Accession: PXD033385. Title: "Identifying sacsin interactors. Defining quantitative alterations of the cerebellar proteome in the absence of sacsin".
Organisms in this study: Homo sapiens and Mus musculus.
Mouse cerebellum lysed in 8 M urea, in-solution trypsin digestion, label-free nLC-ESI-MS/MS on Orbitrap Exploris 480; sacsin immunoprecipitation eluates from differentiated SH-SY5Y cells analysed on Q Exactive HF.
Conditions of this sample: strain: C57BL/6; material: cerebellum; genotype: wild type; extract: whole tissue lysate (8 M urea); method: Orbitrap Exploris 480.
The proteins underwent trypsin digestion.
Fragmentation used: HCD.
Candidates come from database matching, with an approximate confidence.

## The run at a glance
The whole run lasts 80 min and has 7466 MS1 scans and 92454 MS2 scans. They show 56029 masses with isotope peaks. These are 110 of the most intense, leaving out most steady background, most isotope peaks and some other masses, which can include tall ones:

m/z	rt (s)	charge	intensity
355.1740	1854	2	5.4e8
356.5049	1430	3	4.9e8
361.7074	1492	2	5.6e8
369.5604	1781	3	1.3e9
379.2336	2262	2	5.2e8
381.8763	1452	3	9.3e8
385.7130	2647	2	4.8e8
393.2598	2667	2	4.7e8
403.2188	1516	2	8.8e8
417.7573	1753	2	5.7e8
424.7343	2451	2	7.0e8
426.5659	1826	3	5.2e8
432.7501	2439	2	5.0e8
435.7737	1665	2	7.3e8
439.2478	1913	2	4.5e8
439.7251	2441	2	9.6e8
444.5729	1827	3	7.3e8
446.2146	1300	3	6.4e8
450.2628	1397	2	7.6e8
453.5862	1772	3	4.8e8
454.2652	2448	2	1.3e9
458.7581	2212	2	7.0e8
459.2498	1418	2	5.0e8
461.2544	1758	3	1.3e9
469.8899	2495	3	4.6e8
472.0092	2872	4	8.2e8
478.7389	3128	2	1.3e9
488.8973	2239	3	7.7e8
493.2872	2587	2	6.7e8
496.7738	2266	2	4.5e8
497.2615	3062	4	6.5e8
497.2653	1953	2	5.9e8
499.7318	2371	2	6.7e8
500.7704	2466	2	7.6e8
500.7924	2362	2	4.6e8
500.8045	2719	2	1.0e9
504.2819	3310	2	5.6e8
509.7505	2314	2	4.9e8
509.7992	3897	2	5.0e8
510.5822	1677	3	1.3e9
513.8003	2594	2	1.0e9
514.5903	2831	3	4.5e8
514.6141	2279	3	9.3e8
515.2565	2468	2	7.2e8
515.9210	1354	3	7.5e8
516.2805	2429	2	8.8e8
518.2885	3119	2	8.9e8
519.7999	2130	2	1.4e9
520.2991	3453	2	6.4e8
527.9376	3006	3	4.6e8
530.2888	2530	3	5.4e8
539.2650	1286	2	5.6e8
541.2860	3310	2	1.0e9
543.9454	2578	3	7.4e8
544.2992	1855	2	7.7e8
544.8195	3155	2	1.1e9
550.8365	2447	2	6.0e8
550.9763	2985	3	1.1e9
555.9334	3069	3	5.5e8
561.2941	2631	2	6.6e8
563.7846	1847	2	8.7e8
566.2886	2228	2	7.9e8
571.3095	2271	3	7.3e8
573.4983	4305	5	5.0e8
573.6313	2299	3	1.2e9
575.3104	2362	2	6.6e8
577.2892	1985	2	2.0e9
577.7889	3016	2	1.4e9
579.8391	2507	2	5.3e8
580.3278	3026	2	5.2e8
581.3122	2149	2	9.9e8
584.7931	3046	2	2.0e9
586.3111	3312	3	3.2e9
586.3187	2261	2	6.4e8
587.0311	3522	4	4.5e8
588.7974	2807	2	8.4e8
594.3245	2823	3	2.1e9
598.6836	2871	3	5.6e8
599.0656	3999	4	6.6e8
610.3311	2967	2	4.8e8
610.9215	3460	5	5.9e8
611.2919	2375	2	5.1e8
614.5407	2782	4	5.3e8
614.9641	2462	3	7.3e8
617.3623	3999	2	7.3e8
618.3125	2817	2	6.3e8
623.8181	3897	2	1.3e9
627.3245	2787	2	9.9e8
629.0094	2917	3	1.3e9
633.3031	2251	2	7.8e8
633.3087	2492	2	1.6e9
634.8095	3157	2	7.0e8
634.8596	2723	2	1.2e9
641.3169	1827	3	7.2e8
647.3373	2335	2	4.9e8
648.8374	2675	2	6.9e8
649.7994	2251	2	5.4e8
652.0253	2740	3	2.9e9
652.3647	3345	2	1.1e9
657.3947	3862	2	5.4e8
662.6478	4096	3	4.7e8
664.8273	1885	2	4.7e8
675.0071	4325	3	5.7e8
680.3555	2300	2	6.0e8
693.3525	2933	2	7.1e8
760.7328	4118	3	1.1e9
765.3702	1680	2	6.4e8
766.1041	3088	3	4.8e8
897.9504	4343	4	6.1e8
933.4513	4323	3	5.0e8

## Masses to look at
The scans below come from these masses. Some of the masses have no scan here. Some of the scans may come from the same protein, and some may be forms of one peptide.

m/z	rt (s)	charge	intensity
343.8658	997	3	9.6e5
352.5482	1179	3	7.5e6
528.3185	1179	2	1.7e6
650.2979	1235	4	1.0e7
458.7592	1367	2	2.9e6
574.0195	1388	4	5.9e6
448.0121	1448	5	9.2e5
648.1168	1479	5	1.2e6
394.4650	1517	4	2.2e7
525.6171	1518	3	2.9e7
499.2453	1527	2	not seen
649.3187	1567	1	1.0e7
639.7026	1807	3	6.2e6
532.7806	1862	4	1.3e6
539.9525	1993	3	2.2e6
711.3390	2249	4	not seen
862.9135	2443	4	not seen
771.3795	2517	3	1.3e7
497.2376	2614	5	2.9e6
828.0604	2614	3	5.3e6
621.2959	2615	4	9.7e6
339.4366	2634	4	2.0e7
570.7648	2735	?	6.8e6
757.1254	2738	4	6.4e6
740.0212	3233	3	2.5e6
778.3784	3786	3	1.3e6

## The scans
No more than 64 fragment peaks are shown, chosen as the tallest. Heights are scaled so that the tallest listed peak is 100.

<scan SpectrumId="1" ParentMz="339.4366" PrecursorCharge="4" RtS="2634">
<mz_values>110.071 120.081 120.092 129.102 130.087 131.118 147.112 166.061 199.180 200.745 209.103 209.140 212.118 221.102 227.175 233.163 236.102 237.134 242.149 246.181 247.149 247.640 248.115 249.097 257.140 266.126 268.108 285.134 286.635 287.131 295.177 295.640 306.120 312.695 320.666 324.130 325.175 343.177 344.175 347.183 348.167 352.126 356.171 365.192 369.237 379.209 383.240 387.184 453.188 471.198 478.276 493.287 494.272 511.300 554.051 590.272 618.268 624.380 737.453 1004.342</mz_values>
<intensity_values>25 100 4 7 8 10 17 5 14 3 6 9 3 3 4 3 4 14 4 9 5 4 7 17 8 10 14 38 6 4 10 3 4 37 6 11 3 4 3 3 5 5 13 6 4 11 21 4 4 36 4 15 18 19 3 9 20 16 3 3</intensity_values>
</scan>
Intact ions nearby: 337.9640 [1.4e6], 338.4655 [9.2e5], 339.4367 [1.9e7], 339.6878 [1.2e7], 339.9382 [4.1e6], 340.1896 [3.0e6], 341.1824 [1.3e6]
Sequence: FHADFLLQHVK (prob. 99%)
Fragment assignments: 147.112 -> y1 | 246.181 -> y2 | 383.240 -> y3 | 511.300 -> y4 | 624.380 -> y5 | 312.695 -> y5^2+ | 369.237 -> y6^2+ | 285.134 -> b2 | 356.171 -> b3 | 471.198 -> b4 | 236.102 -> b4^2+ | 618.268 -> b5 | 129.102 -> y1-H2O | 130.087 -> y1-NH3 | 493.287 -> y4-H2O | 494.272 -> y4-NH3 | 247.640 -> y4-NH3^2+ | 453.188 -> b4-H2O | 257.140 -> a2 | 590.272 -> a5 | 199.180 -> internal-LL-CO | 209.103 -> internal-HA | 209.140 -> internal-HV-CO | 227.175 -> internal-LL | 237.134 -> internal-HV | 242.149 -> internal-LQ | 266.126 -> internal-QH | 324.130 -> internal-HAD | 365.192 -> internal-QHV | 379.209 -> internal-LQH | 478.276 -> internal-LQHV | 110.071 -> immonium H | 120.081 -> immonium F

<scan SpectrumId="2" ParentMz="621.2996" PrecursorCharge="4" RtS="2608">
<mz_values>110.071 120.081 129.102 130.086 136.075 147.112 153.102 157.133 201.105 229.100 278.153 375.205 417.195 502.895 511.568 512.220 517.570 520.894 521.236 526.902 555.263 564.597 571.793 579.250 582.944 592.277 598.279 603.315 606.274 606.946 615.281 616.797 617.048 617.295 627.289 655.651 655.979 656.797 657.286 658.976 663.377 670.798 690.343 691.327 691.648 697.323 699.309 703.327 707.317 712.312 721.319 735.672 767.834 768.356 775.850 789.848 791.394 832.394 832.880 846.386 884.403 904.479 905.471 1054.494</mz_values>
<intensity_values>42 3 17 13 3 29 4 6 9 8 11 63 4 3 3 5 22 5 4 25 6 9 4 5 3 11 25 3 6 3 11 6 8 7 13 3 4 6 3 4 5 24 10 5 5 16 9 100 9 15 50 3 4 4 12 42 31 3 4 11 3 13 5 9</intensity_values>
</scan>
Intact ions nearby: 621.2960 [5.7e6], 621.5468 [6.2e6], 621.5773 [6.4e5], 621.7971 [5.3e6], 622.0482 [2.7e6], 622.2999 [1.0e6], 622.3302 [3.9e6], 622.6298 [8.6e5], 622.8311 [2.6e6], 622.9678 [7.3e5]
Sequence: SYRGDREAFEETHLTSLDPMK (prob. 90%)
Fragment assignments: 147.112 -> y1 | 278.153 -> y2 | 375.205 -> y3 | 603.315 -> y5 | 690.343 -> y6 | 791.394 -> y7 | 904.479 -> y8 | 571.793 -> y10^2+ | 579.250 -> b5 | 606.274 -> b10^2+ | 670.798 -> b11^2+ | 721.319 -> b12^2+ | 789.848 -> b13^2+ | 526.902 -> b13^3+ | 846.386 -> b14^2+ | 564.597 -> b14^3+ | 598.279 -> b15^3+ | 627.289 -> b16^3+ | 1054.494 -> b18^2+ | 703.327 -> b18^3+ | 735.672 -> b19^3+ | 129.102 -> y1-H2O | 130.086 -> y1-NH3 | 712.312 -> b12-H2O^2+ | 616.797 -> precursor-H2O^4+ | 201.105 -> internal-PM-CO | 229.100 -> internal-PM | 417.195 -> internal-TSLD | 110.071 -> immonium H | 120.081 -> immonium F | 136.075 -> immonium Y | 617.048 -> precursor-H2O^4+ 13C | 617.295 -> precursor-H2O^4+ 13C2

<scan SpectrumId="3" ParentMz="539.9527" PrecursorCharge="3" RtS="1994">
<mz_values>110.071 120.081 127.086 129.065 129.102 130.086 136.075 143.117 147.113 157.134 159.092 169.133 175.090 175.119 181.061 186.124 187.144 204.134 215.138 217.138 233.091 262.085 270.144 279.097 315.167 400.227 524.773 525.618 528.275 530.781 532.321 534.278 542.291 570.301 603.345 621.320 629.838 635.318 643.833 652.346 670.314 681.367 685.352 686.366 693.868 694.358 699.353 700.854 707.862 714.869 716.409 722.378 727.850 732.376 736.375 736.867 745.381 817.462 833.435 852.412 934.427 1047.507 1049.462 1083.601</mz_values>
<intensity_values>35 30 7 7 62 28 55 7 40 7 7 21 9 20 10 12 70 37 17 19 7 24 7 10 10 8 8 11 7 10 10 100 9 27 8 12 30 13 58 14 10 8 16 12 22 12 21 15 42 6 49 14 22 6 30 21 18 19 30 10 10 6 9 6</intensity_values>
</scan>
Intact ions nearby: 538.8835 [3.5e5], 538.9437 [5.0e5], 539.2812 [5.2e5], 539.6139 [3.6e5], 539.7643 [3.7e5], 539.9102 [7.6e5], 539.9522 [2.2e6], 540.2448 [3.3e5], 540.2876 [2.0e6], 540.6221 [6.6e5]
Sequence: no peptide assigned

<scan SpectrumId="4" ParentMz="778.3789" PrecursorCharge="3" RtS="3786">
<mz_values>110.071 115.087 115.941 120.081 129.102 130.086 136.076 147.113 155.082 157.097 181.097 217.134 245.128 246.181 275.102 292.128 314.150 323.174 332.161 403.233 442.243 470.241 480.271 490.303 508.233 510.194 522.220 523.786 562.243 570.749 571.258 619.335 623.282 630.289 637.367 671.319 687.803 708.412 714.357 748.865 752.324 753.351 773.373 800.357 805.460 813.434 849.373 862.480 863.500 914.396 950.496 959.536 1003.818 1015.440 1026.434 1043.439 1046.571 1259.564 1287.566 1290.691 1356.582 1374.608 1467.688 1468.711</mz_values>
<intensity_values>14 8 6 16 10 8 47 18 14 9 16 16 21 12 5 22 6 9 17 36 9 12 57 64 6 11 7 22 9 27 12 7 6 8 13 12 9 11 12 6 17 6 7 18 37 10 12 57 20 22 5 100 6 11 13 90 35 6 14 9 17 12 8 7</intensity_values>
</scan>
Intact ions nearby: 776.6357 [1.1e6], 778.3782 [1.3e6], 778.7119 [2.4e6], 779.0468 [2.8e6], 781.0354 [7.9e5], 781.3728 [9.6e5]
Sequence: YQLEHENEPFSPGPAFPFVK (prob. 99%)
Fragment assignments: 147.113 -> y1 | 246.181 -> y2 | 490.303 -> y4 | 637.367 -> y5 | 708.412 -> y6 | 805.460 -> y7 | 403.233 -> y7^2+ | 862.480 -> y8 | 959.536 -> y9 | 480.271 -> y9^2+ | 1046.571 -> y10 | 523.786 -> y10^2+ | 1290.691 -> y12 | 292.128 -> b2 | 671.319 -> b5 | 800.357 -> b6 | 914.396 -> b7 | 1043.439 -> b8 | 522.220 -> b8^2+ | 570.749 -> b9^2+ | 1287.566 -> b10 | 1374.608 -> b11 | 687.803 -> b11^2+ | 129.102 -> y1-H2O | 130.086 -> y1-NH3 | 275.102 -> b2-NH3 | 1026.434 -> b8-NH3 | 562.243 -> b9-NH3^2+ | 1356.582 -> b11-H2O | 1259.564 -> a10 | 155.082 -> internal-PG | 217.134 -> internal-PF-CO | 245.128 -> internal-PF | 314.150 -> internal-PFS-H2O | 323.174 -> internal-PGPA | 332.161 -> internal-PFS | 470.241 -> internal-PGPAF | 510.194 -> internal-EHEN | 110.071 -> immonium H | 120.081 -> immonium F | 136.076 -> immonium Y

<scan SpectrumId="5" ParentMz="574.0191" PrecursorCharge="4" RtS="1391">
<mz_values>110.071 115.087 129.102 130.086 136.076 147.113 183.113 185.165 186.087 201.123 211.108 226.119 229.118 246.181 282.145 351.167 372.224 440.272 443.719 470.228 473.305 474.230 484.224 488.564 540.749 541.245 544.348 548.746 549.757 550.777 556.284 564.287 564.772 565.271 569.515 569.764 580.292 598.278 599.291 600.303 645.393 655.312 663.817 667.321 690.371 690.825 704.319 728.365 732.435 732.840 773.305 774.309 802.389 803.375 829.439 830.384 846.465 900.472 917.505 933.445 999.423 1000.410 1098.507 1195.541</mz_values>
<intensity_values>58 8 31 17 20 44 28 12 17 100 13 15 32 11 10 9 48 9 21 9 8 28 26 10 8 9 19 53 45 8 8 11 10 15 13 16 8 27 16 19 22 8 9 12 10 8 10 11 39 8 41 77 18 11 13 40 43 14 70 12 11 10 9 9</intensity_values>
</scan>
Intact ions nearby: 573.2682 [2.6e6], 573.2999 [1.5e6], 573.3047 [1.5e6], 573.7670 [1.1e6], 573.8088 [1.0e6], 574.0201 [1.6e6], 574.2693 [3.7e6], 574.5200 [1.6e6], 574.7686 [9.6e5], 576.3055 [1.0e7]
Sequence: RFFESYHEVPDGTQC(+57.02)HRK (prob. 99%)
Fragment assignments: 147.113 -> y1 | 440.272 -> y3 | 600.303 -> y4 | 728.365 -> y5 | 443.719 -> y7^2+ | 1098.507 -> y9 | 549.757 -> y9^2+ | 599.291 -> y10^2+ | 663.817 -> y11^2+ | 488.564 -> y12^3+ | 580.292 -> b4 | 667.321 -> b5 | 830.384 -> b6 | 484.224 -> b7^2+ | 548.746 -> b8^2+ | 1195.541 -> b9 | 598.278 -> b9^2+ | 704.319 -> b11^2+ | 732.840 -> b12^2+ | 129.102 -> y1-H2O | 130.086 -> y1-NH3 | 540.749 -> y9-H2O^2+ | 541.245 -> y9-NH3^2+ | 655.312 -> y11-NH3^2+ | 802.389 -> a6 | 569.515 -> precursor-H2O^4+ | 569.764 -> precursor-NH3^4+ | 110.071 -> immonium H | 136.076 -> immonium Y

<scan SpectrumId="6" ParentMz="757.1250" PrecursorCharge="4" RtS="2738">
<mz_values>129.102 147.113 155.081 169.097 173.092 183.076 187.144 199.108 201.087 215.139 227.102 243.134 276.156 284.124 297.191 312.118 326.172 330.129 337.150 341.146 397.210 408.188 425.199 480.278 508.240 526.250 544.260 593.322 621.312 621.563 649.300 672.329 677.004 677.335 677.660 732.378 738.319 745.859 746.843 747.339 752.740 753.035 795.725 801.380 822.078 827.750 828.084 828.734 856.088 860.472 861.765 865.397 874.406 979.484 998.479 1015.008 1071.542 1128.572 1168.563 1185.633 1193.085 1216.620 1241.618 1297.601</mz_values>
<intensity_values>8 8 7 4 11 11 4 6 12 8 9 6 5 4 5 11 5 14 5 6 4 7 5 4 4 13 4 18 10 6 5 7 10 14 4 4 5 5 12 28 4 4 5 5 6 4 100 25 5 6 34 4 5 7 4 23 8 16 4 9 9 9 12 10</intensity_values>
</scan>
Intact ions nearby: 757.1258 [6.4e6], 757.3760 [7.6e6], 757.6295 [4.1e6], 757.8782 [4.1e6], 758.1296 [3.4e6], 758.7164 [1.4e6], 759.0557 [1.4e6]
Sequence: EAELTPENIAAAREESEPEVKEDVIEK (prob. 99%)
Fragment assignments: 147.113 -> y1 | 276.156 -> y2 | 732.378 -> y6 | 860.472 -> y7 | 480.278 -> y8^2+ | 1185.633 -> y10 | 593.322 -> y10^2+ | 979.484 -> y17^2+ | 1015.008 -> y18^2+ | 677.004 -> y18^3+ | 1071.542 -> y19^2+ | 1128.572 -> y20^2+ | 1193.085 -> y21^2+ | 795.725 -> y21^3+ | 1241.618 -> y22^2+ | 828.084 -> y22^3+ | 861.765 -> y23^3+ | 201.087 -> b2 | 330.129 -> b3 | 544.260 -> b5 | 129.102 -> y1-H2O | 183.076 -> b2-H2O | 312.118 -> b3-H2O | 425.199 -> b4-H2O | 526.250 -> b5-H2O | 173.092 -> a2 | 187.144 -> internal-LT-CO | 199.108 -> internal-TP | 215.139 -> internal-LT | 227.102 -> internal-PE | 243.134 -> internal-EL | 326.172 -> internal-PEV | 341.146 -> internal-PEN | 677.335 -> y18^3+ 13C

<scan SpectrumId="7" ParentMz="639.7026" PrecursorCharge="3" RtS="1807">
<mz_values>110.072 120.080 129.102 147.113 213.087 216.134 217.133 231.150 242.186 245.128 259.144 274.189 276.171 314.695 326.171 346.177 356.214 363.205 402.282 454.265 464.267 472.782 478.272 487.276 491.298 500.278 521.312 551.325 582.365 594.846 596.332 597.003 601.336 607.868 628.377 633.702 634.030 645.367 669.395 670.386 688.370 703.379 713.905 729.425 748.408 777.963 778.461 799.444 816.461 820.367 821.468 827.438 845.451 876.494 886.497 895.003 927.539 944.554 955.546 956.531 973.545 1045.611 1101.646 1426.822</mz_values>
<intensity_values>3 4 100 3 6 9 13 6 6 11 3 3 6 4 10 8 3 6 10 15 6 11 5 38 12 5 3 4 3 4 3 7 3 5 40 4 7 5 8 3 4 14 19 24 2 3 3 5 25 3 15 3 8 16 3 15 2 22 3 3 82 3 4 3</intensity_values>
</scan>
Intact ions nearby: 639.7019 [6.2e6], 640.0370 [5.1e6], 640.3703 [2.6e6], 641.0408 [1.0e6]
Sequence: KFSKPDLKPFTPEVRK (prob. 99%)
Fragment assignments: 147.113 -> y1 | 402.282 -> y3 | 628.377 -> y5 | 314.695 -> y5^2+ | 729.425 -> y6 | 876.494 -> y7 | 973.545 -> y8 | 487.276 -> y8^2+ | 1101.646 -> y9 | 551.325 -> y9^2+ | 607.868 -> y10^2+ | 1426.822 -> y12 | 713.905 -> y12^2+ | 777.963 -> y13^2+ | 821.468 -> y14^2+ | 895.003 -> y15^2+ | 597.003 -> y15^3+ | 276.171 -> b2 | 363.205 -> b3 | 491.298 -> b4 | 703.379 -> b6 | 816.461 -> b7 | 944.554 -> b8 | 472.782 -> b8^2+ | 521.312 -> b9^2+ | 594.846 -> b10^2+ | 645.367 -> b11^2+ | 129.102 -> y1-H2O | 356.214 -> y6-H2O^2+ | 955.546 -> y8-H2O | 956.531 -> y8-NH3 | 478.272 -> y8-H2O^2+ | 886.497 -> y15-NH3^2+ | 259.144 -> b2-NH3 | 346.177 -> b3-NH3 | 799.444 -> b7-NH3 | 927.539 -> b8-NH3 | 464.267 -> b8-NH3^2+ | 633.702 -> precursor-H2O^3+ | 634.030 -> precursor-NH3^3+ | 213.087 -> internal-PD | 216.134 -> internal-SK | 217.133 -> internal-PF-CO | 242.186 -> internal-LK | 245.128 -> internal-PF | 326.171 -> internal-PDL | 454.265 -> internal-KPDL | 120.080 -> immonium F | 778.461 -> y13^2+ 13C

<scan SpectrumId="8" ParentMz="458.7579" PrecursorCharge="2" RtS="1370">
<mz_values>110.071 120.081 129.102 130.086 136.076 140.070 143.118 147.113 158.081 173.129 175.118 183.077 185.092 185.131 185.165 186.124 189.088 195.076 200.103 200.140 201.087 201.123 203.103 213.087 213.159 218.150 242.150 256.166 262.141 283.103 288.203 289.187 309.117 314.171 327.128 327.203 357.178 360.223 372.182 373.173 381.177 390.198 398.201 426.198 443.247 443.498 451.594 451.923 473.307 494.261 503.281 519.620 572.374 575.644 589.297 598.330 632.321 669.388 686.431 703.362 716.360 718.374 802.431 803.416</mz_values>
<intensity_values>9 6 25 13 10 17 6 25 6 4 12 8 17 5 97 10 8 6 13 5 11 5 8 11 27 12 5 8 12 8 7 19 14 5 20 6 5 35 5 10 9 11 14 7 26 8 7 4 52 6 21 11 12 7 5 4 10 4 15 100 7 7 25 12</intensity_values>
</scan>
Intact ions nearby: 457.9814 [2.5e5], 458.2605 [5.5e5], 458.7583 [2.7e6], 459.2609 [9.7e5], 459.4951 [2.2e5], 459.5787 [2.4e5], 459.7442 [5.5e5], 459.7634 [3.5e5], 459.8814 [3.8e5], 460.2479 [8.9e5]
Sequence: ETNVLAAAK (prob. 99%)
Fragment assignments: 147.113 -> y1 | 218.150 -> y2 | 289.187 -> y3 | 360.223 -> y4 | 473.307 -> y5 | 572.374 -> y6 | 129.102 -> y1-H2O | 130.086 -> y1-NH3 | 200.140 -> y2-H2O | 201.123 -> y2-NH3 | 669.388 -> y7-NH3 | 213.087 -> b2-H2O | 327.128 -> b3-H2O | 426.198 -> b4-H2O | 203.103 -> a2 | 256.166 -> internal-LAA | 327.203 -> internal-NVL

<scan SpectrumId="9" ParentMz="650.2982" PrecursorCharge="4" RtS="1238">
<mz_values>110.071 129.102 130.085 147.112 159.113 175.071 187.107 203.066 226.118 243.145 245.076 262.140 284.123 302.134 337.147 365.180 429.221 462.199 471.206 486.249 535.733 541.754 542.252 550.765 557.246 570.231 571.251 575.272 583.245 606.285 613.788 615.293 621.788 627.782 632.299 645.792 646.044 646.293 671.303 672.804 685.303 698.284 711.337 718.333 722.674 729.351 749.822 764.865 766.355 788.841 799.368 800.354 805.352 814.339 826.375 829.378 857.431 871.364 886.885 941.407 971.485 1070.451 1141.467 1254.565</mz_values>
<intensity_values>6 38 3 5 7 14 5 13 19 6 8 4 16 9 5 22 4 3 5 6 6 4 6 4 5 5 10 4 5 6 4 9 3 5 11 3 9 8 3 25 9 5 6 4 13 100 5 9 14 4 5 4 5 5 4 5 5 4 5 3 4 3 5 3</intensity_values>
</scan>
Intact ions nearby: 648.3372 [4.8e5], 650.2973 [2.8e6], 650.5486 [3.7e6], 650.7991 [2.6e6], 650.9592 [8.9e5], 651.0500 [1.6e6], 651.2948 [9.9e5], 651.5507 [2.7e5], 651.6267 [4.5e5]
Sequence: DSVMHQKDEALDEENKPGGQQDK (prob. 99%)
Fragment assignments: 147.112 -> y1 | 262.140 -> y2 | 575.272 -> y5 | 632.299 -> y6 | 729.351 -> y7 | 365.180 -> y7^2+ | 857.431 -> y8 | 429.221 -> y8^2+ | 971.485 -> y9 | 486.249 -> y9^2+ | 550.765 -> y10^2+ | 615.293 -> y11^2+ | 672.804 -> y12^2+ | 764.865 -> y14^2+ | 829.378 -> y15^2+ | 886.885 -> y16^2+ | 722.674 -> y19^3+ | 766.355 -> y20^3+ | 799.368 -> y21^3+ | 203.066 -> b2 | 302.134 -> b3 | 570.231 -> b5 | 698.284 -> b6 | 826.375 -> b7 | 941.407 -> b8 | 471.206 -> b8^2+ | 1070.451 -> b9 | 535.733 -> b9^2+ | 1141.467 -> b10 | 571.251 -> b10^2+ | 1254.565 -> b11 | 627.782 -> b11^2+ | 685.303 -> b12^2+ | 749.822 -> b13^2+ | 814.339 -> b14^2+ | 871.364 -> b15^2+ | 129.102 -> y1-H2O | 130.085 -> y1-NH3 | 711.337 -> y7-H2O | 541.754 -> y10-H2O^2+ | 542.252 -> y10-NH3^2+ | 606.285 -> y11-H2O^2+ | 284.123 -> b3-H2O | 462.199 -> b8-H2O^2+ | 805.352 -> b14-H2O^2+ | 175.071 -> a2 | 645.792 -> precursor-H2O^4+ | 646.044 -> precursor-NH3^4+ | 159.113 -> internal-SV-CO | 187.107 -> internal-SV | 243.145 -> internal-NK | 245.076 -> internal-DE | 583.245 -> internal-PGGQQD | 110.071 -> immonium H | 646.293 -> precursor-NH3^4+ 13C

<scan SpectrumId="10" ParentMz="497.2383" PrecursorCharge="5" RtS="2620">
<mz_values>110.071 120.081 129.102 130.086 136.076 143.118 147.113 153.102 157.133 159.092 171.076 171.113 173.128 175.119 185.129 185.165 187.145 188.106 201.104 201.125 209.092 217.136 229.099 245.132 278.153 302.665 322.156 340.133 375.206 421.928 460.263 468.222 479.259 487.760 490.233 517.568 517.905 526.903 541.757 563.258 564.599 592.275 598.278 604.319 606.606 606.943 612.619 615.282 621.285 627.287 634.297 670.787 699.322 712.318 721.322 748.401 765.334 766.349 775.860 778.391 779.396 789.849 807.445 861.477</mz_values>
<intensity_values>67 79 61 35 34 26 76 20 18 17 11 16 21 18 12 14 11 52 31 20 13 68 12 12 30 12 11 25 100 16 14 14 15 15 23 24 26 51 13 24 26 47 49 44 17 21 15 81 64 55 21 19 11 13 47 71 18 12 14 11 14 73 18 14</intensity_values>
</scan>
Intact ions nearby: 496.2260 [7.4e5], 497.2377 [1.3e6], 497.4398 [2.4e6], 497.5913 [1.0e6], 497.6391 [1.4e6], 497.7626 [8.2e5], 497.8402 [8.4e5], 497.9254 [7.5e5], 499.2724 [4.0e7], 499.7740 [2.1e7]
The same neutral mass as scan 2, in a different charge state and at about the same time. Shared peaks include that scan's b13^2+, b13^3+, b14^3+, b15^3+, b16^3+, y1, y2 and y3.
Sequence: SYRGDREAFEETHLTSLDPMK (prob. 99%)
Fragment assignments: 147.113 -> y1 | 278.153 -> y2 | 375.206 -> y3 | 188.106 -> y3^2+ | 490.233 -> y4 | 468.222 -> b8^2+ | 541.757 -> b9^2+ | 721.322 -> b12^2+ | 789.849 -> b13^2+ | 526.903 -> b13^3+ | 564.599 -> b14^3+ | 598.278 -> b15^3+ | 627.287 -> b16^3+ | 129.102 -> y1-H2O | 130.086 -> y1-NH3 | 712.318 -> b12-H2O^2+ | 173.128 -> internal-SL-CO | 201.104 -> internal-PM-CO | 201.125 -> internal-SL | 229.099 -> internal-PM | 110.071 -> immonium H | 120.081 -> immonium F | 136.076 -> immonium Y

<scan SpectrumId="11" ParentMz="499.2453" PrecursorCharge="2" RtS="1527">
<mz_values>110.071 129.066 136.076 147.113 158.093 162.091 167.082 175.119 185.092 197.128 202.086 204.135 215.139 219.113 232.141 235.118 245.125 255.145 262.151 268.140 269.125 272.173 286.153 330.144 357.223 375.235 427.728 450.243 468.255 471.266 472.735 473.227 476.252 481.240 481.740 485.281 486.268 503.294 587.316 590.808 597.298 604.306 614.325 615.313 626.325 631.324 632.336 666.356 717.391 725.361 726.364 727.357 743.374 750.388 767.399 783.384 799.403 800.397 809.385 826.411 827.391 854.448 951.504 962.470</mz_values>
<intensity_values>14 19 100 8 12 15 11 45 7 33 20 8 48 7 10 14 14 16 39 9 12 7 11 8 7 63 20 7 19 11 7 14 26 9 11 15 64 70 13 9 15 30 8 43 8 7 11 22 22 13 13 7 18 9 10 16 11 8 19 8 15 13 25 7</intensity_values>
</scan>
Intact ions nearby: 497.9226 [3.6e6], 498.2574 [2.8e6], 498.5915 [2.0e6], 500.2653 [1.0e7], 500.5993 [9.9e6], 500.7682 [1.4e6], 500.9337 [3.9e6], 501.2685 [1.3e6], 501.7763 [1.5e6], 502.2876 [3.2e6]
Sequence: no confident match

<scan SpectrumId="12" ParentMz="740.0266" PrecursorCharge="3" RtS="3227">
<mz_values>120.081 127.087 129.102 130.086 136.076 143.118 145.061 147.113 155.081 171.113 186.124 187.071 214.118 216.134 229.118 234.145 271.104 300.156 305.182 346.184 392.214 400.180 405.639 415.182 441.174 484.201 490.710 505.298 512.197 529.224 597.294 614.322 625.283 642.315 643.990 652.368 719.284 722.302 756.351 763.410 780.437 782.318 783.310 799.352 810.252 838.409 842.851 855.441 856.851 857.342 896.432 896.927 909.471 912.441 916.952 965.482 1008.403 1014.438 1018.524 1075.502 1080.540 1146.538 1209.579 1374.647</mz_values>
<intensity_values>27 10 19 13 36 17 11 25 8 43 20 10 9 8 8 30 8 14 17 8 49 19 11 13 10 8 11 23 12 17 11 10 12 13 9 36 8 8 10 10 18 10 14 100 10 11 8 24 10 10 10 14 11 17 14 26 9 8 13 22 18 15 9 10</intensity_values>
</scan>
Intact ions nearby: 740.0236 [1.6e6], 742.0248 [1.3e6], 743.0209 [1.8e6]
Sequence: GSSGPPVYVDLAYIPNHC(+57.02)SGK (prob. 90%)
Fragment assignments: 147.113 -> y1 | 799.352 -> y7 | 400.180 -> y7^2+ | 912.441 -> y8 | 1075.502 -> y9 | 1146.538 -> y10 | 1374.647 -> y12 | 916.952 -> y16^2+ | 965.482 -> y17^2+ | 145.061 -> b2 | 129.102 -> y1-H2O | 130.086 -> y1-NH3 | 186.124 -> y2-H2O | 782.318 -> y7-NH3 | 271.104 -> b4-H2O | 300.156 -> internal-DLA | 136.076 -> immonium Y

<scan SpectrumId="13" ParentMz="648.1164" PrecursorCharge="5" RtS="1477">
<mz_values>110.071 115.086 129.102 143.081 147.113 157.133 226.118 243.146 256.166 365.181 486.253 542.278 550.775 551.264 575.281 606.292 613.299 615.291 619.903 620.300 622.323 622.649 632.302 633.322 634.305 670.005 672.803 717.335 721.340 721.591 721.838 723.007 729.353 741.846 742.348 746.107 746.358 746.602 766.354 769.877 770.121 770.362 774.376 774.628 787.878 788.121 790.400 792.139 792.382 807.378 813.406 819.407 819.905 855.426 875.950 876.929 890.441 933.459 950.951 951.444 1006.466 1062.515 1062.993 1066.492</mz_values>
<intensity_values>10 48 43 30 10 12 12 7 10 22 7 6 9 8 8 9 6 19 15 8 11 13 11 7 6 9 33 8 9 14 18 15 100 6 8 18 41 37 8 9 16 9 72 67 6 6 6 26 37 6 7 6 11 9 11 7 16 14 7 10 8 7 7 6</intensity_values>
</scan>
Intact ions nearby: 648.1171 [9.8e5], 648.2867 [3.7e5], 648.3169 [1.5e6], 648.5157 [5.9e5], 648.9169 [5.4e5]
Compared with scan 9, this peptide measures about 638.38 Da heavier. Recurring here: scan 9's y6, y7, y7^2+, y9^2+, y10^2+, y11^2+, y12^2+ and y20^3+. Shifted by that mass, divided by the ion's charge: that scan's b8^2+ to 790.400 (b14^2+ here), b10^2+ to 890.441 (b16^2+ here).
Sequence: AALVQRDSVMHQKDEALDEENKPGGQQDK (prob. 99%)
Fragment assignments: 147.113 -> y1 | 575.281 -> y5 | 632.302 -> y6 | 729.353 -> y7 | 365.181 -> y7^2+ | 486.253 -> y9^2+ | 550.775 -> y10^2+ | 615.291 -> y11^2+ | 672.803 -> y12^2+ | 950.951 -> y17^2+ | 634.305 -> y17^3+ | 766.354 -> y20^3+ | 143.081 -> b2 | 256.166 -> b3 | 790.400 -> b14^2+ | 890.441 -> b16^2+ | 670.005 -> b18^3+ | 129.102 -> y1-H2O | 606.292 -> y11-H2O^2+ | 1006.466 -> y18-NH3^2+ | 115.086 -> a2 | 110.071 -> immonium H

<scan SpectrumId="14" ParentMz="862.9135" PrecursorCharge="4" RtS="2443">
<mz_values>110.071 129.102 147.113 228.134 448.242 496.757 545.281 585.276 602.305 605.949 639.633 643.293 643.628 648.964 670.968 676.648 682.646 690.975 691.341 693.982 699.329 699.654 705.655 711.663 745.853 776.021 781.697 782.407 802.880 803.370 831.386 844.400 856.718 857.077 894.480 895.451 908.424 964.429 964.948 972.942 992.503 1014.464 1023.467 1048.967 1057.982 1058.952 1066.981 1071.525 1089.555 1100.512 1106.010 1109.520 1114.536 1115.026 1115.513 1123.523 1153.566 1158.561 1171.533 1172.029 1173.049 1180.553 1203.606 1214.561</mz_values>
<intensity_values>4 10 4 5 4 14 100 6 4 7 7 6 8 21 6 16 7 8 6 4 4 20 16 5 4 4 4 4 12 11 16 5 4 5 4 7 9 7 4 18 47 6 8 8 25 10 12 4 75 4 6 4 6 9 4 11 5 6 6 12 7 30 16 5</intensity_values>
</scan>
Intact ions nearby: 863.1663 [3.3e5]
Sequence: KPSPFLSHSGDHEANGPGETSLNPPGFATATAEK (prob. 90%)
Fragment assignments: 147.113 -> y1 | 448.242 -> y4 | 895.451 -> y9 | 992.503 -> y10 | 496.757 -> y10^2+ | 1089.555 -> y11 | 545.281 -> y11^2+ | 1203.606 -> y12 | 602.305 -> y12^2+ | 894.480 -> b8 | 1153.566 -> b11 | 745.853 -> b14^2+ | 802.880 -> b15^2+ | 831.386 -> b16^2+ | 908.424 -> b18^2+ | 605.949 -> b18^3+ | 972.942 -> b19^2+ | 648.964 -> b19^3+ | 1023.467 -> b20^2+ | 682.646 -> b20^3+ | 1066.981 -> b21^2+ | 711.663 -> b21^3+ | 1123.523 -> b22^2+ | 1180.553 -> b23^2+ | 129.102 -> y1-H2O | 964.429 -> b19-NH3^2+ | 1014.464 -> b20-H2O^2+ | 1057.982 -> b21-H2O^2+ | 1114.536 -> b22-H2O^2+ | 1115.026 -> b22-NH3^2+ | 1171.533 -> b23-H2O^2+ | 1172.029 -> b23-NH3^2+ | 228.134 -> internal-LN | 110.071 -> immonium H

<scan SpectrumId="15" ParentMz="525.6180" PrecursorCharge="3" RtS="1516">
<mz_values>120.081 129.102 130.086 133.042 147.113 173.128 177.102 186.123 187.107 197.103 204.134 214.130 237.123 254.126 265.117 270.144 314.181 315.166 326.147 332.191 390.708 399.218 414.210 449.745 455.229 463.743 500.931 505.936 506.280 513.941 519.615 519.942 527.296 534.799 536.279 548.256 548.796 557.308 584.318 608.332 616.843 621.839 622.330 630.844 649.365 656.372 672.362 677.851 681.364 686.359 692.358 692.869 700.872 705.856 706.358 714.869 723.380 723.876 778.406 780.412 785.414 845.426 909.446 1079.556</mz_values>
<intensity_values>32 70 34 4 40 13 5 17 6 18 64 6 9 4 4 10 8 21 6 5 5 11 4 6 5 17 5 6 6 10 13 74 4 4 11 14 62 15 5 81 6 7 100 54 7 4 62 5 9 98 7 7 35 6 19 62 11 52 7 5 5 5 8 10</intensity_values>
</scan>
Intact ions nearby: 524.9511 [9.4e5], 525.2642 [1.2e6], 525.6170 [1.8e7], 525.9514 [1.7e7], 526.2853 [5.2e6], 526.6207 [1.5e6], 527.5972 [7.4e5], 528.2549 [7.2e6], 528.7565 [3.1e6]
Sequence: GREALGGRELGFQGK (prob. 99%)
Fragment assignments: 147.113 -> y1 | 204.134 -> y2 | 332.191 -> y3 | 536.279 -> y5 | 649.365 -> y6 | 778.406 -> y7 | 616.843 -> y12^2+ | 681.364 -> y13^2+ | 214.130 -> b2 | 414.210 -> b4 | 527.296 -> b5 | 584.318 -> b6 | 399.218 -> b8^2+ | 463.743 -> b9^2+ | 548.796 -> b11^2+ | 622.330 -> b12^2+ | 686.359 -> b13^2+ | 714.869 -> b14^2+ | 129.102 -> y1-H2O | 130.086 -> y1-NH3 | 186.123 -> y2-H2O | 187.107 -> y2-NH3 | 314.181 -> y3-H2O | 315.166 -> y3-NH3 | 608.332 -> y12-NH3^2+ | 672.362 -> y13-H2O^2+ | 197.103 -> b2-NH3 | 326.147 -> b3-NH3 | 780.412 -> b8-NH3 | 390.708 -> b8-NH3^2+ | 909.446 -> b9-NH3 | 455.229 -> b9-NH3^2+ | 1079.556 -> b11-NH3 | 677.851 -> b13-NH3^2+ | 706.358 -> b14-NH3^2+ | 519.615 -> precursor-H2O^3+ | 519.942 -> precursor-NH3^3+ | 120.081 -> immonium F

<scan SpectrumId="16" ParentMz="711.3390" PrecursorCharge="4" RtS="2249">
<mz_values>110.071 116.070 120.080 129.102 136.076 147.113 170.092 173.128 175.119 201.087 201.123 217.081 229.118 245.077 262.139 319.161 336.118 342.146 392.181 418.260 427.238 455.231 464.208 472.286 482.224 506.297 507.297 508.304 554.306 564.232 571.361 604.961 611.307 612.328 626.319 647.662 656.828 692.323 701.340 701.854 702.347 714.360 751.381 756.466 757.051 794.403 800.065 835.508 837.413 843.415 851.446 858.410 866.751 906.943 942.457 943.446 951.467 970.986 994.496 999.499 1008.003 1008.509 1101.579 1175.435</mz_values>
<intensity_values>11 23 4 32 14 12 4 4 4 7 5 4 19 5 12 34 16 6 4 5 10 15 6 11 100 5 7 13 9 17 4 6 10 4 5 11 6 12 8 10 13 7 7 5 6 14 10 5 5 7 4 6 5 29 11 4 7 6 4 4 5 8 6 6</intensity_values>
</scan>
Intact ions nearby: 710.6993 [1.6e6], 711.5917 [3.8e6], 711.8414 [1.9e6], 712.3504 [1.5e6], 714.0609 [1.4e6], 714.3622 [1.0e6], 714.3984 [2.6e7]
Sequence: EDAEEQTVKPGPEEAMSEEGKVPLSR (prob. 90%)
Fragment assignments: 175.119 -> y1 | 472.286 -> y4 | 571.361 -> y5 | 756.466 -> y7 | 1101.579 -> y10 | 858.410 -> y16^2+ | 906.943 -> y17^2+ | 604.961 -> y17^3+ | 970.986 -> y18^2+ | 647.662 -> y18^3+ | 714.360 -> y20^3+ | 757.051 -> y21^3+ | 800.065 -> y22^3+ | 866.751 -> y24^3+ | 245.077 -> b2 | 217.081 -> a2

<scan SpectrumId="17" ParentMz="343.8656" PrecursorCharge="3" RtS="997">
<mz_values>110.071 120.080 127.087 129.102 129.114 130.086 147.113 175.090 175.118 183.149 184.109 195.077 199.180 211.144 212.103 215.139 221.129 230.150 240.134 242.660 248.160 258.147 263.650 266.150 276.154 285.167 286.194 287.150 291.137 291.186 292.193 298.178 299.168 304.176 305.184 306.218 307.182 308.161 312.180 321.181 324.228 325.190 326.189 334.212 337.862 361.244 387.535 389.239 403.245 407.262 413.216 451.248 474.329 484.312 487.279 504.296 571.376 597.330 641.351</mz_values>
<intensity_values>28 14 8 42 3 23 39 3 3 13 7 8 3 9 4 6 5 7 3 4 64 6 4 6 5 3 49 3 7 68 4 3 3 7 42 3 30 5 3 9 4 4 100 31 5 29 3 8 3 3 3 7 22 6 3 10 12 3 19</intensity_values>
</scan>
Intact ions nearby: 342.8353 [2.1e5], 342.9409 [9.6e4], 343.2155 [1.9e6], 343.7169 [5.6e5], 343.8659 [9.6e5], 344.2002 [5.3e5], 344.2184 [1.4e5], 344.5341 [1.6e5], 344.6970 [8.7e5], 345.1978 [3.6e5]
Sequence: FRVTHIEK (prob. 99%)
Fragment assignments: 147.113 -> y1 | 276.154 -> y2 | 389.239 -> y3 | 263.650 -> y4^2+ | 304.176 -> b2 | 403.245 -> b3 | 504.296 -> b4 | 641.351 -> b5 | 321.181 -> b5^2+ | 129.102 -> y1-H2O | 130.086 -> y1-NH3 | 258.147 -> y2-H2O | 287.150 -> b2-NH3 | 337.862 -> precursor-H2O^3+ | 110.071 -> immonium H | 120.080 -> immonium F | 129.114 -> immonium R

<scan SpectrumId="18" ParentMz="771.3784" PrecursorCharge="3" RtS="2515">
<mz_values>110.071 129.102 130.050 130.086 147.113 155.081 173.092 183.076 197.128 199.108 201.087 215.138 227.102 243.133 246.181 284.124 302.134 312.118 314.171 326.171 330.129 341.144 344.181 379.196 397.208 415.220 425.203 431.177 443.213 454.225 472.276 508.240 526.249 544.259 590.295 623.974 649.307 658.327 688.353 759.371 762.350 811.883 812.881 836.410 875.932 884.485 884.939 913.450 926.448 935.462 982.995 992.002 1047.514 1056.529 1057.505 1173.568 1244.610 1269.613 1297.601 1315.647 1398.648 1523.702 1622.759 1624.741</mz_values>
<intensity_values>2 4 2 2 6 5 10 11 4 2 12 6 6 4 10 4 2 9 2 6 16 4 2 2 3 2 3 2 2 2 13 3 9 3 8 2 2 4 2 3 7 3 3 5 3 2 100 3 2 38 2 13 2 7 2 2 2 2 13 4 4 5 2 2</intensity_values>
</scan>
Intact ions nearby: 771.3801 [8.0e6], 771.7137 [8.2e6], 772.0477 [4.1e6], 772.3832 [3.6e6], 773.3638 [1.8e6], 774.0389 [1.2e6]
Against scan 6, the neutral mass is about 713.36 Da lighter. The peaks in common include that scan's b2, b3, b5 and y1. Moved by the same mass, divided by the ion's charge: that scan's y10 to 472.276 (y4 here), y18^2+ to 658.327 (y12^2+ here), y21^2+ to 836.410 (y15^2+ here), y22^2+ to 884.939 (y16^2+ here).
Sequence: EAELTPENIAAAREESEPEVK (prob. 99%)
Fragment assignments: 147.113 -> y1 | 246.181 -> y2 | 472.276 -> y4 | 688.353 -> y6 | 1173.568 -> y10 | 1244.610 -> y11 | 1315.647 -> y12 | 658.327 -> y12^2+ | 836.410 -> y15^2+ | 884.939 -> y16^2+ | 935.462 -> y17^2+ | 992.002 -> y18^2+ | 1056.529 -> y19^2+ | 201.087 -> b2 | 330.129 -> b3 | 443.213 -> b4 | 544.259 -> b5 | 129.102 -> y1-H2O | 130.086 -> y1-NH3 | 875.932 -> y16-H2O^2+ | 926.448 -> y17-H2O^2+ | 982.995 -> y18-H2O^2+ | 1047.514 -> y19-H2O^2+ | 183.076 -> b2-H2O | 312.118 -> b3-H2O | 425.203 -> b4-H2O | 526.249 -> b5-H2O | 173.092 -> a2 | 302.134 -> a3 | 415.220 -> a4 | 197.128 -> internal-LT-H2O | 199.108 -> internal-TP | 215.138 -> internal-LT | 227.102 -> internal-PE | 243.133 -> internal-EL | 314.171 -> internal-AEL | 326.171 -> internal-PEV | 341.144 -> internal-PEN | 344.181 -> internal-ELT | 454.225 -> internal-PENI

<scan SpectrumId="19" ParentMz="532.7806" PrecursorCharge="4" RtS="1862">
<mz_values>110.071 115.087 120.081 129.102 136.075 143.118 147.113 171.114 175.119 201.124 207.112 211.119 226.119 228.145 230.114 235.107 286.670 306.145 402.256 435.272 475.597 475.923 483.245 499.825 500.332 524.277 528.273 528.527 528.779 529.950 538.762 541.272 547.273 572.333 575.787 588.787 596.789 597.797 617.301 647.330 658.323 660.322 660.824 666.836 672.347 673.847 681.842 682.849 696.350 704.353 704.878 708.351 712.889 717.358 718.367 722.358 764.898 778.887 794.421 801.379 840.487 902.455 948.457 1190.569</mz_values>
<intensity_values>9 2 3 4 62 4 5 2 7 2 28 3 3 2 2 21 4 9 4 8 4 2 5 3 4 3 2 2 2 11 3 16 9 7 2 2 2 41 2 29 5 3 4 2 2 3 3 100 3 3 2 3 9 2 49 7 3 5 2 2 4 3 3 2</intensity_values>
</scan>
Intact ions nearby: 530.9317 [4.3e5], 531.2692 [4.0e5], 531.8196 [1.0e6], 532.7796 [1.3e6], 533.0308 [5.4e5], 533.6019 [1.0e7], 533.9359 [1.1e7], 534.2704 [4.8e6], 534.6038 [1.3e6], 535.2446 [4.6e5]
Sequence: ARPTDYPTREQQLHFIR (prob. 99%)
Fragment assignments: 175.119 -> y1 | 435.272 -> y3 | 572.333 -> y4 | 286.670 -> y4^2+ | 712.889 -> y11^2+ | 475.597 -> y11^3+ | 794.421 -> y12^2+ | 529.950 -> y12^3+ | 228.145 -> b2 | 541.272 -> b5 | 801.379 -> b7 | 658.323 -> b11^2+ | 722.358 -> b12^2+ | 778.887 -> b13^2+ | 211.119 -> b2-NH3 | 528.273 -> precursor-H2O^4+ | 528.527 -> precursor-NH3^4+ | 110.071 -> immonium H | 120.081 -> immonium F | 136.075 -> immonium Y | 528.779 -> precursor-NH3^4+ 13C

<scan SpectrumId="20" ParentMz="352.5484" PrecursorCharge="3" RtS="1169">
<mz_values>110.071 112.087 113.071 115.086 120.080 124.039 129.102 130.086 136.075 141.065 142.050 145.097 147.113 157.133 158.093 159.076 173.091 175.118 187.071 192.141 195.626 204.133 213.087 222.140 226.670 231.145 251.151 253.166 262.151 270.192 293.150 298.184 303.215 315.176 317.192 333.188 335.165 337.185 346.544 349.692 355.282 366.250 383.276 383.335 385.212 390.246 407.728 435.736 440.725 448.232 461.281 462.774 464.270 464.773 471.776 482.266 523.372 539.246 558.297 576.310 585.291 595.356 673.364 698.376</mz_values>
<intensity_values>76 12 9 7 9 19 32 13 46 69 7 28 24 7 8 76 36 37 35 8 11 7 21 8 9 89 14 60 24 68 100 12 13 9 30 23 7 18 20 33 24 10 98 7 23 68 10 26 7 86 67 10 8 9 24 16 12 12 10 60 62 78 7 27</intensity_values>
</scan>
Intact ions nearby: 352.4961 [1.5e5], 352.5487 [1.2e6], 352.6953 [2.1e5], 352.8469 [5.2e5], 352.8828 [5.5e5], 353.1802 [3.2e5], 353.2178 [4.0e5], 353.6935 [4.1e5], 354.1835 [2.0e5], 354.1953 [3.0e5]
Sequence: LRLPDASRK (prob. 99%)
Fragment assignments: 147.113 -> y1 | 303.215 -> y2 | 390.246 -> y3 | 195.626 -> y3^2+ | 461.281 -> y4 | 231.145 -> y4^2+ | 576.310 -> y5 | 673.364 -> y6 | 337.185 -> y6^2+ | 471.776 -> y8^2+ | 270.192 -> b2 | 383.276 -> b3 | 192.141 -> b3^2+ | 595.356 -> b5 | 298.184 -> b5^2+ | 129.102 -> y1-H2O | 130.086 -> y1-NH3 | 222.140 -> y4-H2O^2+ | 558.297 -> y5-H2O | 385.212 -> y7-NH3^2+ | 462.774 -> y8-H2O^2+ | 253.166 -> b2-NH3 | 366.250 -> b3-NH3 | 355.282 -> a3 | 346.544 -> precursor-H2O^3+ | 141.065 -> internal-AS-H2O | 159.076 -> internal-AS | 187.071 -> internal-DA | 213.087 -> internal-PD | 315.176 -> internal-ASR | 112.087 -> immonium R-NH3

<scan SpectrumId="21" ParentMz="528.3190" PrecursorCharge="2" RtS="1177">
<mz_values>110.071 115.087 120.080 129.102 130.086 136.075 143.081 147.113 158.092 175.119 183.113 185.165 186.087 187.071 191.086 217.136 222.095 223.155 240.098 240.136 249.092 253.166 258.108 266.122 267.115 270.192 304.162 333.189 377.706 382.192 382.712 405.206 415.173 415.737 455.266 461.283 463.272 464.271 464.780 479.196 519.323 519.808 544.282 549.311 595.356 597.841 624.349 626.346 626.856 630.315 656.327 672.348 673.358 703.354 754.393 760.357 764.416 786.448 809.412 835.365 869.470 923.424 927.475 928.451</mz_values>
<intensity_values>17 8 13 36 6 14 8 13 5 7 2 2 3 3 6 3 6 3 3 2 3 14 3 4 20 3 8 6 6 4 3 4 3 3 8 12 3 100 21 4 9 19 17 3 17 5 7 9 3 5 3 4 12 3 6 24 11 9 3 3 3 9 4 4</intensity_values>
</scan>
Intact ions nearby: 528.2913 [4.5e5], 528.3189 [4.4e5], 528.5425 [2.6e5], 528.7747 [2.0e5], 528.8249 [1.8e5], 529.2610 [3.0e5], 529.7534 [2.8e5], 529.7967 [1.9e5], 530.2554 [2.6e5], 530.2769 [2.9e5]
Same neutral mass as scan 20, at another charge and at about the same time. The peaks in common include scan 20's b2, b5, y1, y4 and y6.
Sequence: LRLPDASRK (prob. 95%)
Fragment assignments: 147.113 -> y1 | 461.283 -> y4 | 673.358 -> y6 | 786.448 -> y7 | 270.192 -> b2 | 595.356 -> b5 | 455.266 -> b8^2+ | 129.102 -> y1-H2O | 130.086 -> y1-NH3 | 253.166 -> b2-NH3 | 519.808 -> precursor-NH3^2+

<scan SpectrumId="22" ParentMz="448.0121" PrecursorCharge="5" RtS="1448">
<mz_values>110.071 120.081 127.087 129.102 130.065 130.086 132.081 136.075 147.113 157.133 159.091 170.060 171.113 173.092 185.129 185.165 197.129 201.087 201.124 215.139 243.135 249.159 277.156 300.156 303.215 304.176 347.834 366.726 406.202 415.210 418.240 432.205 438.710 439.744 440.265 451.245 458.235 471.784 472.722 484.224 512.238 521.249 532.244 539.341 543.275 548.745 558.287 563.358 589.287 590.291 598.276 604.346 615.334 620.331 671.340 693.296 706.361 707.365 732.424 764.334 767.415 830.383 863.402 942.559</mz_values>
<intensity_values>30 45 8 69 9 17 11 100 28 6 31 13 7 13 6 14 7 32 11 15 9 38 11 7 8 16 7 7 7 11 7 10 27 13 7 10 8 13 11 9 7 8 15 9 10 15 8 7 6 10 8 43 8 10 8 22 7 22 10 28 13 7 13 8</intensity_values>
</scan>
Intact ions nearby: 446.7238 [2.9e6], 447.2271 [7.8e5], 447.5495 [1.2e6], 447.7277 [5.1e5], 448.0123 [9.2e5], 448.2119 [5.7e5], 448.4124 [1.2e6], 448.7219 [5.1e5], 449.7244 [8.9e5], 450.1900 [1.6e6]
Against scan 5, the neutral mass is about 57.02 Da lighter. Recurring here: that scan's b6, b7^2+, b8^2+, b9^2+ and y1. Shifted by that mass, divided by the ion's charge: that scan's y4 to 543.275, y5 to 671.340, y7^2+ to 415.210, y9^2+ to 521.249.
Sequence: RFFESYHEVPDGTQCHRK (prob. 99%)
Fragment assignments: 147.113 -> y1 | 303.215 -> y2 | 543.275 -> y4 | 671.340 -> y5 | 415.210 -> y7^2+ | 472.722 -> y8^2+ | 521.249 -> y9^2+ | 347.834 -> y9^3+ | 304.176 -> b2 | 451.245 -> b3 | 830.383 -> b6 | 484.224 -> b7^2+ | 548.745 -> b8^2+ | 598.276 -> b9^2+ | 129.102 -> y1-H2O | 130.086 -> y1-NH3 | 406.202 -> y7-H2O^2+ | 512.238 -> y9-H2O^2+ | 110.071 -> immonium H | 120.081 -> immonium F | 136.075 -> immonium Y

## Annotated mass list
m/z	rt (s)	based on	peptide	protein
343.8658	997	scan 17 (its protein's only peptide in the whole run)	FRVTHIEK	Rell2 (rests on one peptide)
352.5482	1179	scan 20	LRLPDASRK	Map1a
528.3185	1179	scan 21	LRLPDASRK	Map1a
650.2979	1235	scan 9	DSVMHQKDEALDEENKPGGQQDK	Map1a
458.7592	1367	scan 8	ETNVLAAAK	Slk
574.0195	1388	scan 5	RFFESYHEVPDGTQC(+57.02)HRK	Ndufa11
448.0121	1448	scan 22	RFFESYHEVPDGTQCHRK	Ndufa11
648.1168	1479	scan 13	AALVQRDSVMHQKDEALDEENKPGGQQDK	Map1a
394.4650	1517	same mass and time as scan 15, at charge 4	GREALGGRELGFQGK	Map1a
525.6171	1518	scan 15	GREALGGRELGFQGK	Map1a
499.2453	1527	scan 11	not assigned	-
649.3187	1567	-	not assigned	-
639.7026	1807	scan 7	KFSKPDLKPFTPEVRK	Map1a
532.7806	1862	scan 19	ARPTDYPTREQQLHFIR	Chkb
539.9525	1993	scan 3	not assigned	-
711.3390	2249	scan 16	EDAEEQTVKPGPEEAMSEEGKVPLSR	Map1a
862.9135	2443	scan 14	KPSPFLSHSGDHEANGPGETSLNPPGFATATAEK	Map1a
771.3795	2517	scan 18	EAELTPENIAAAREESEPEVK	Map1a
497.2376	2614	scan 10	SYRGDREAFEETHLTSLDPMK	Pnpo
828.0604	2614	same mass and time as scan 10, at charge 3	SYRGDREAFEETHLTSLDPMK	Pnpo
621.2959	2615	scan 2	SYRGDREAFEETHLTSLDPMK	Pnpo
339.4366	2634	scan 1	FHADFLLQHVK	Bphl
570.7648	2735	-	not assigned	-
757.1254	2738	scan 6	EAELTPENIAAAREESEPEVKEDVIEK	Map1a
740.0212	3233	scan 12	GSSGPPVYVDLAYIPNHC(+57.02)SGK	Map1a
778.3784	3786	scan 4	YQLEHENEPFSPGPAFPFVK	Nt5c1a

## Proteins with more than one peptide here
- Scans 6, 7, 9, 12, 13, 14, 15, 16, 18, 20 and 21: 10 peptides of Microtubule-associated protein 1A (Map1a, Q9QYR6). These scans cover residues 143-151, 458-473, 629-655, 694-708, 1036-1061, 1363-1391, 2324-2357 and 2658-2678 of its 2776 residues.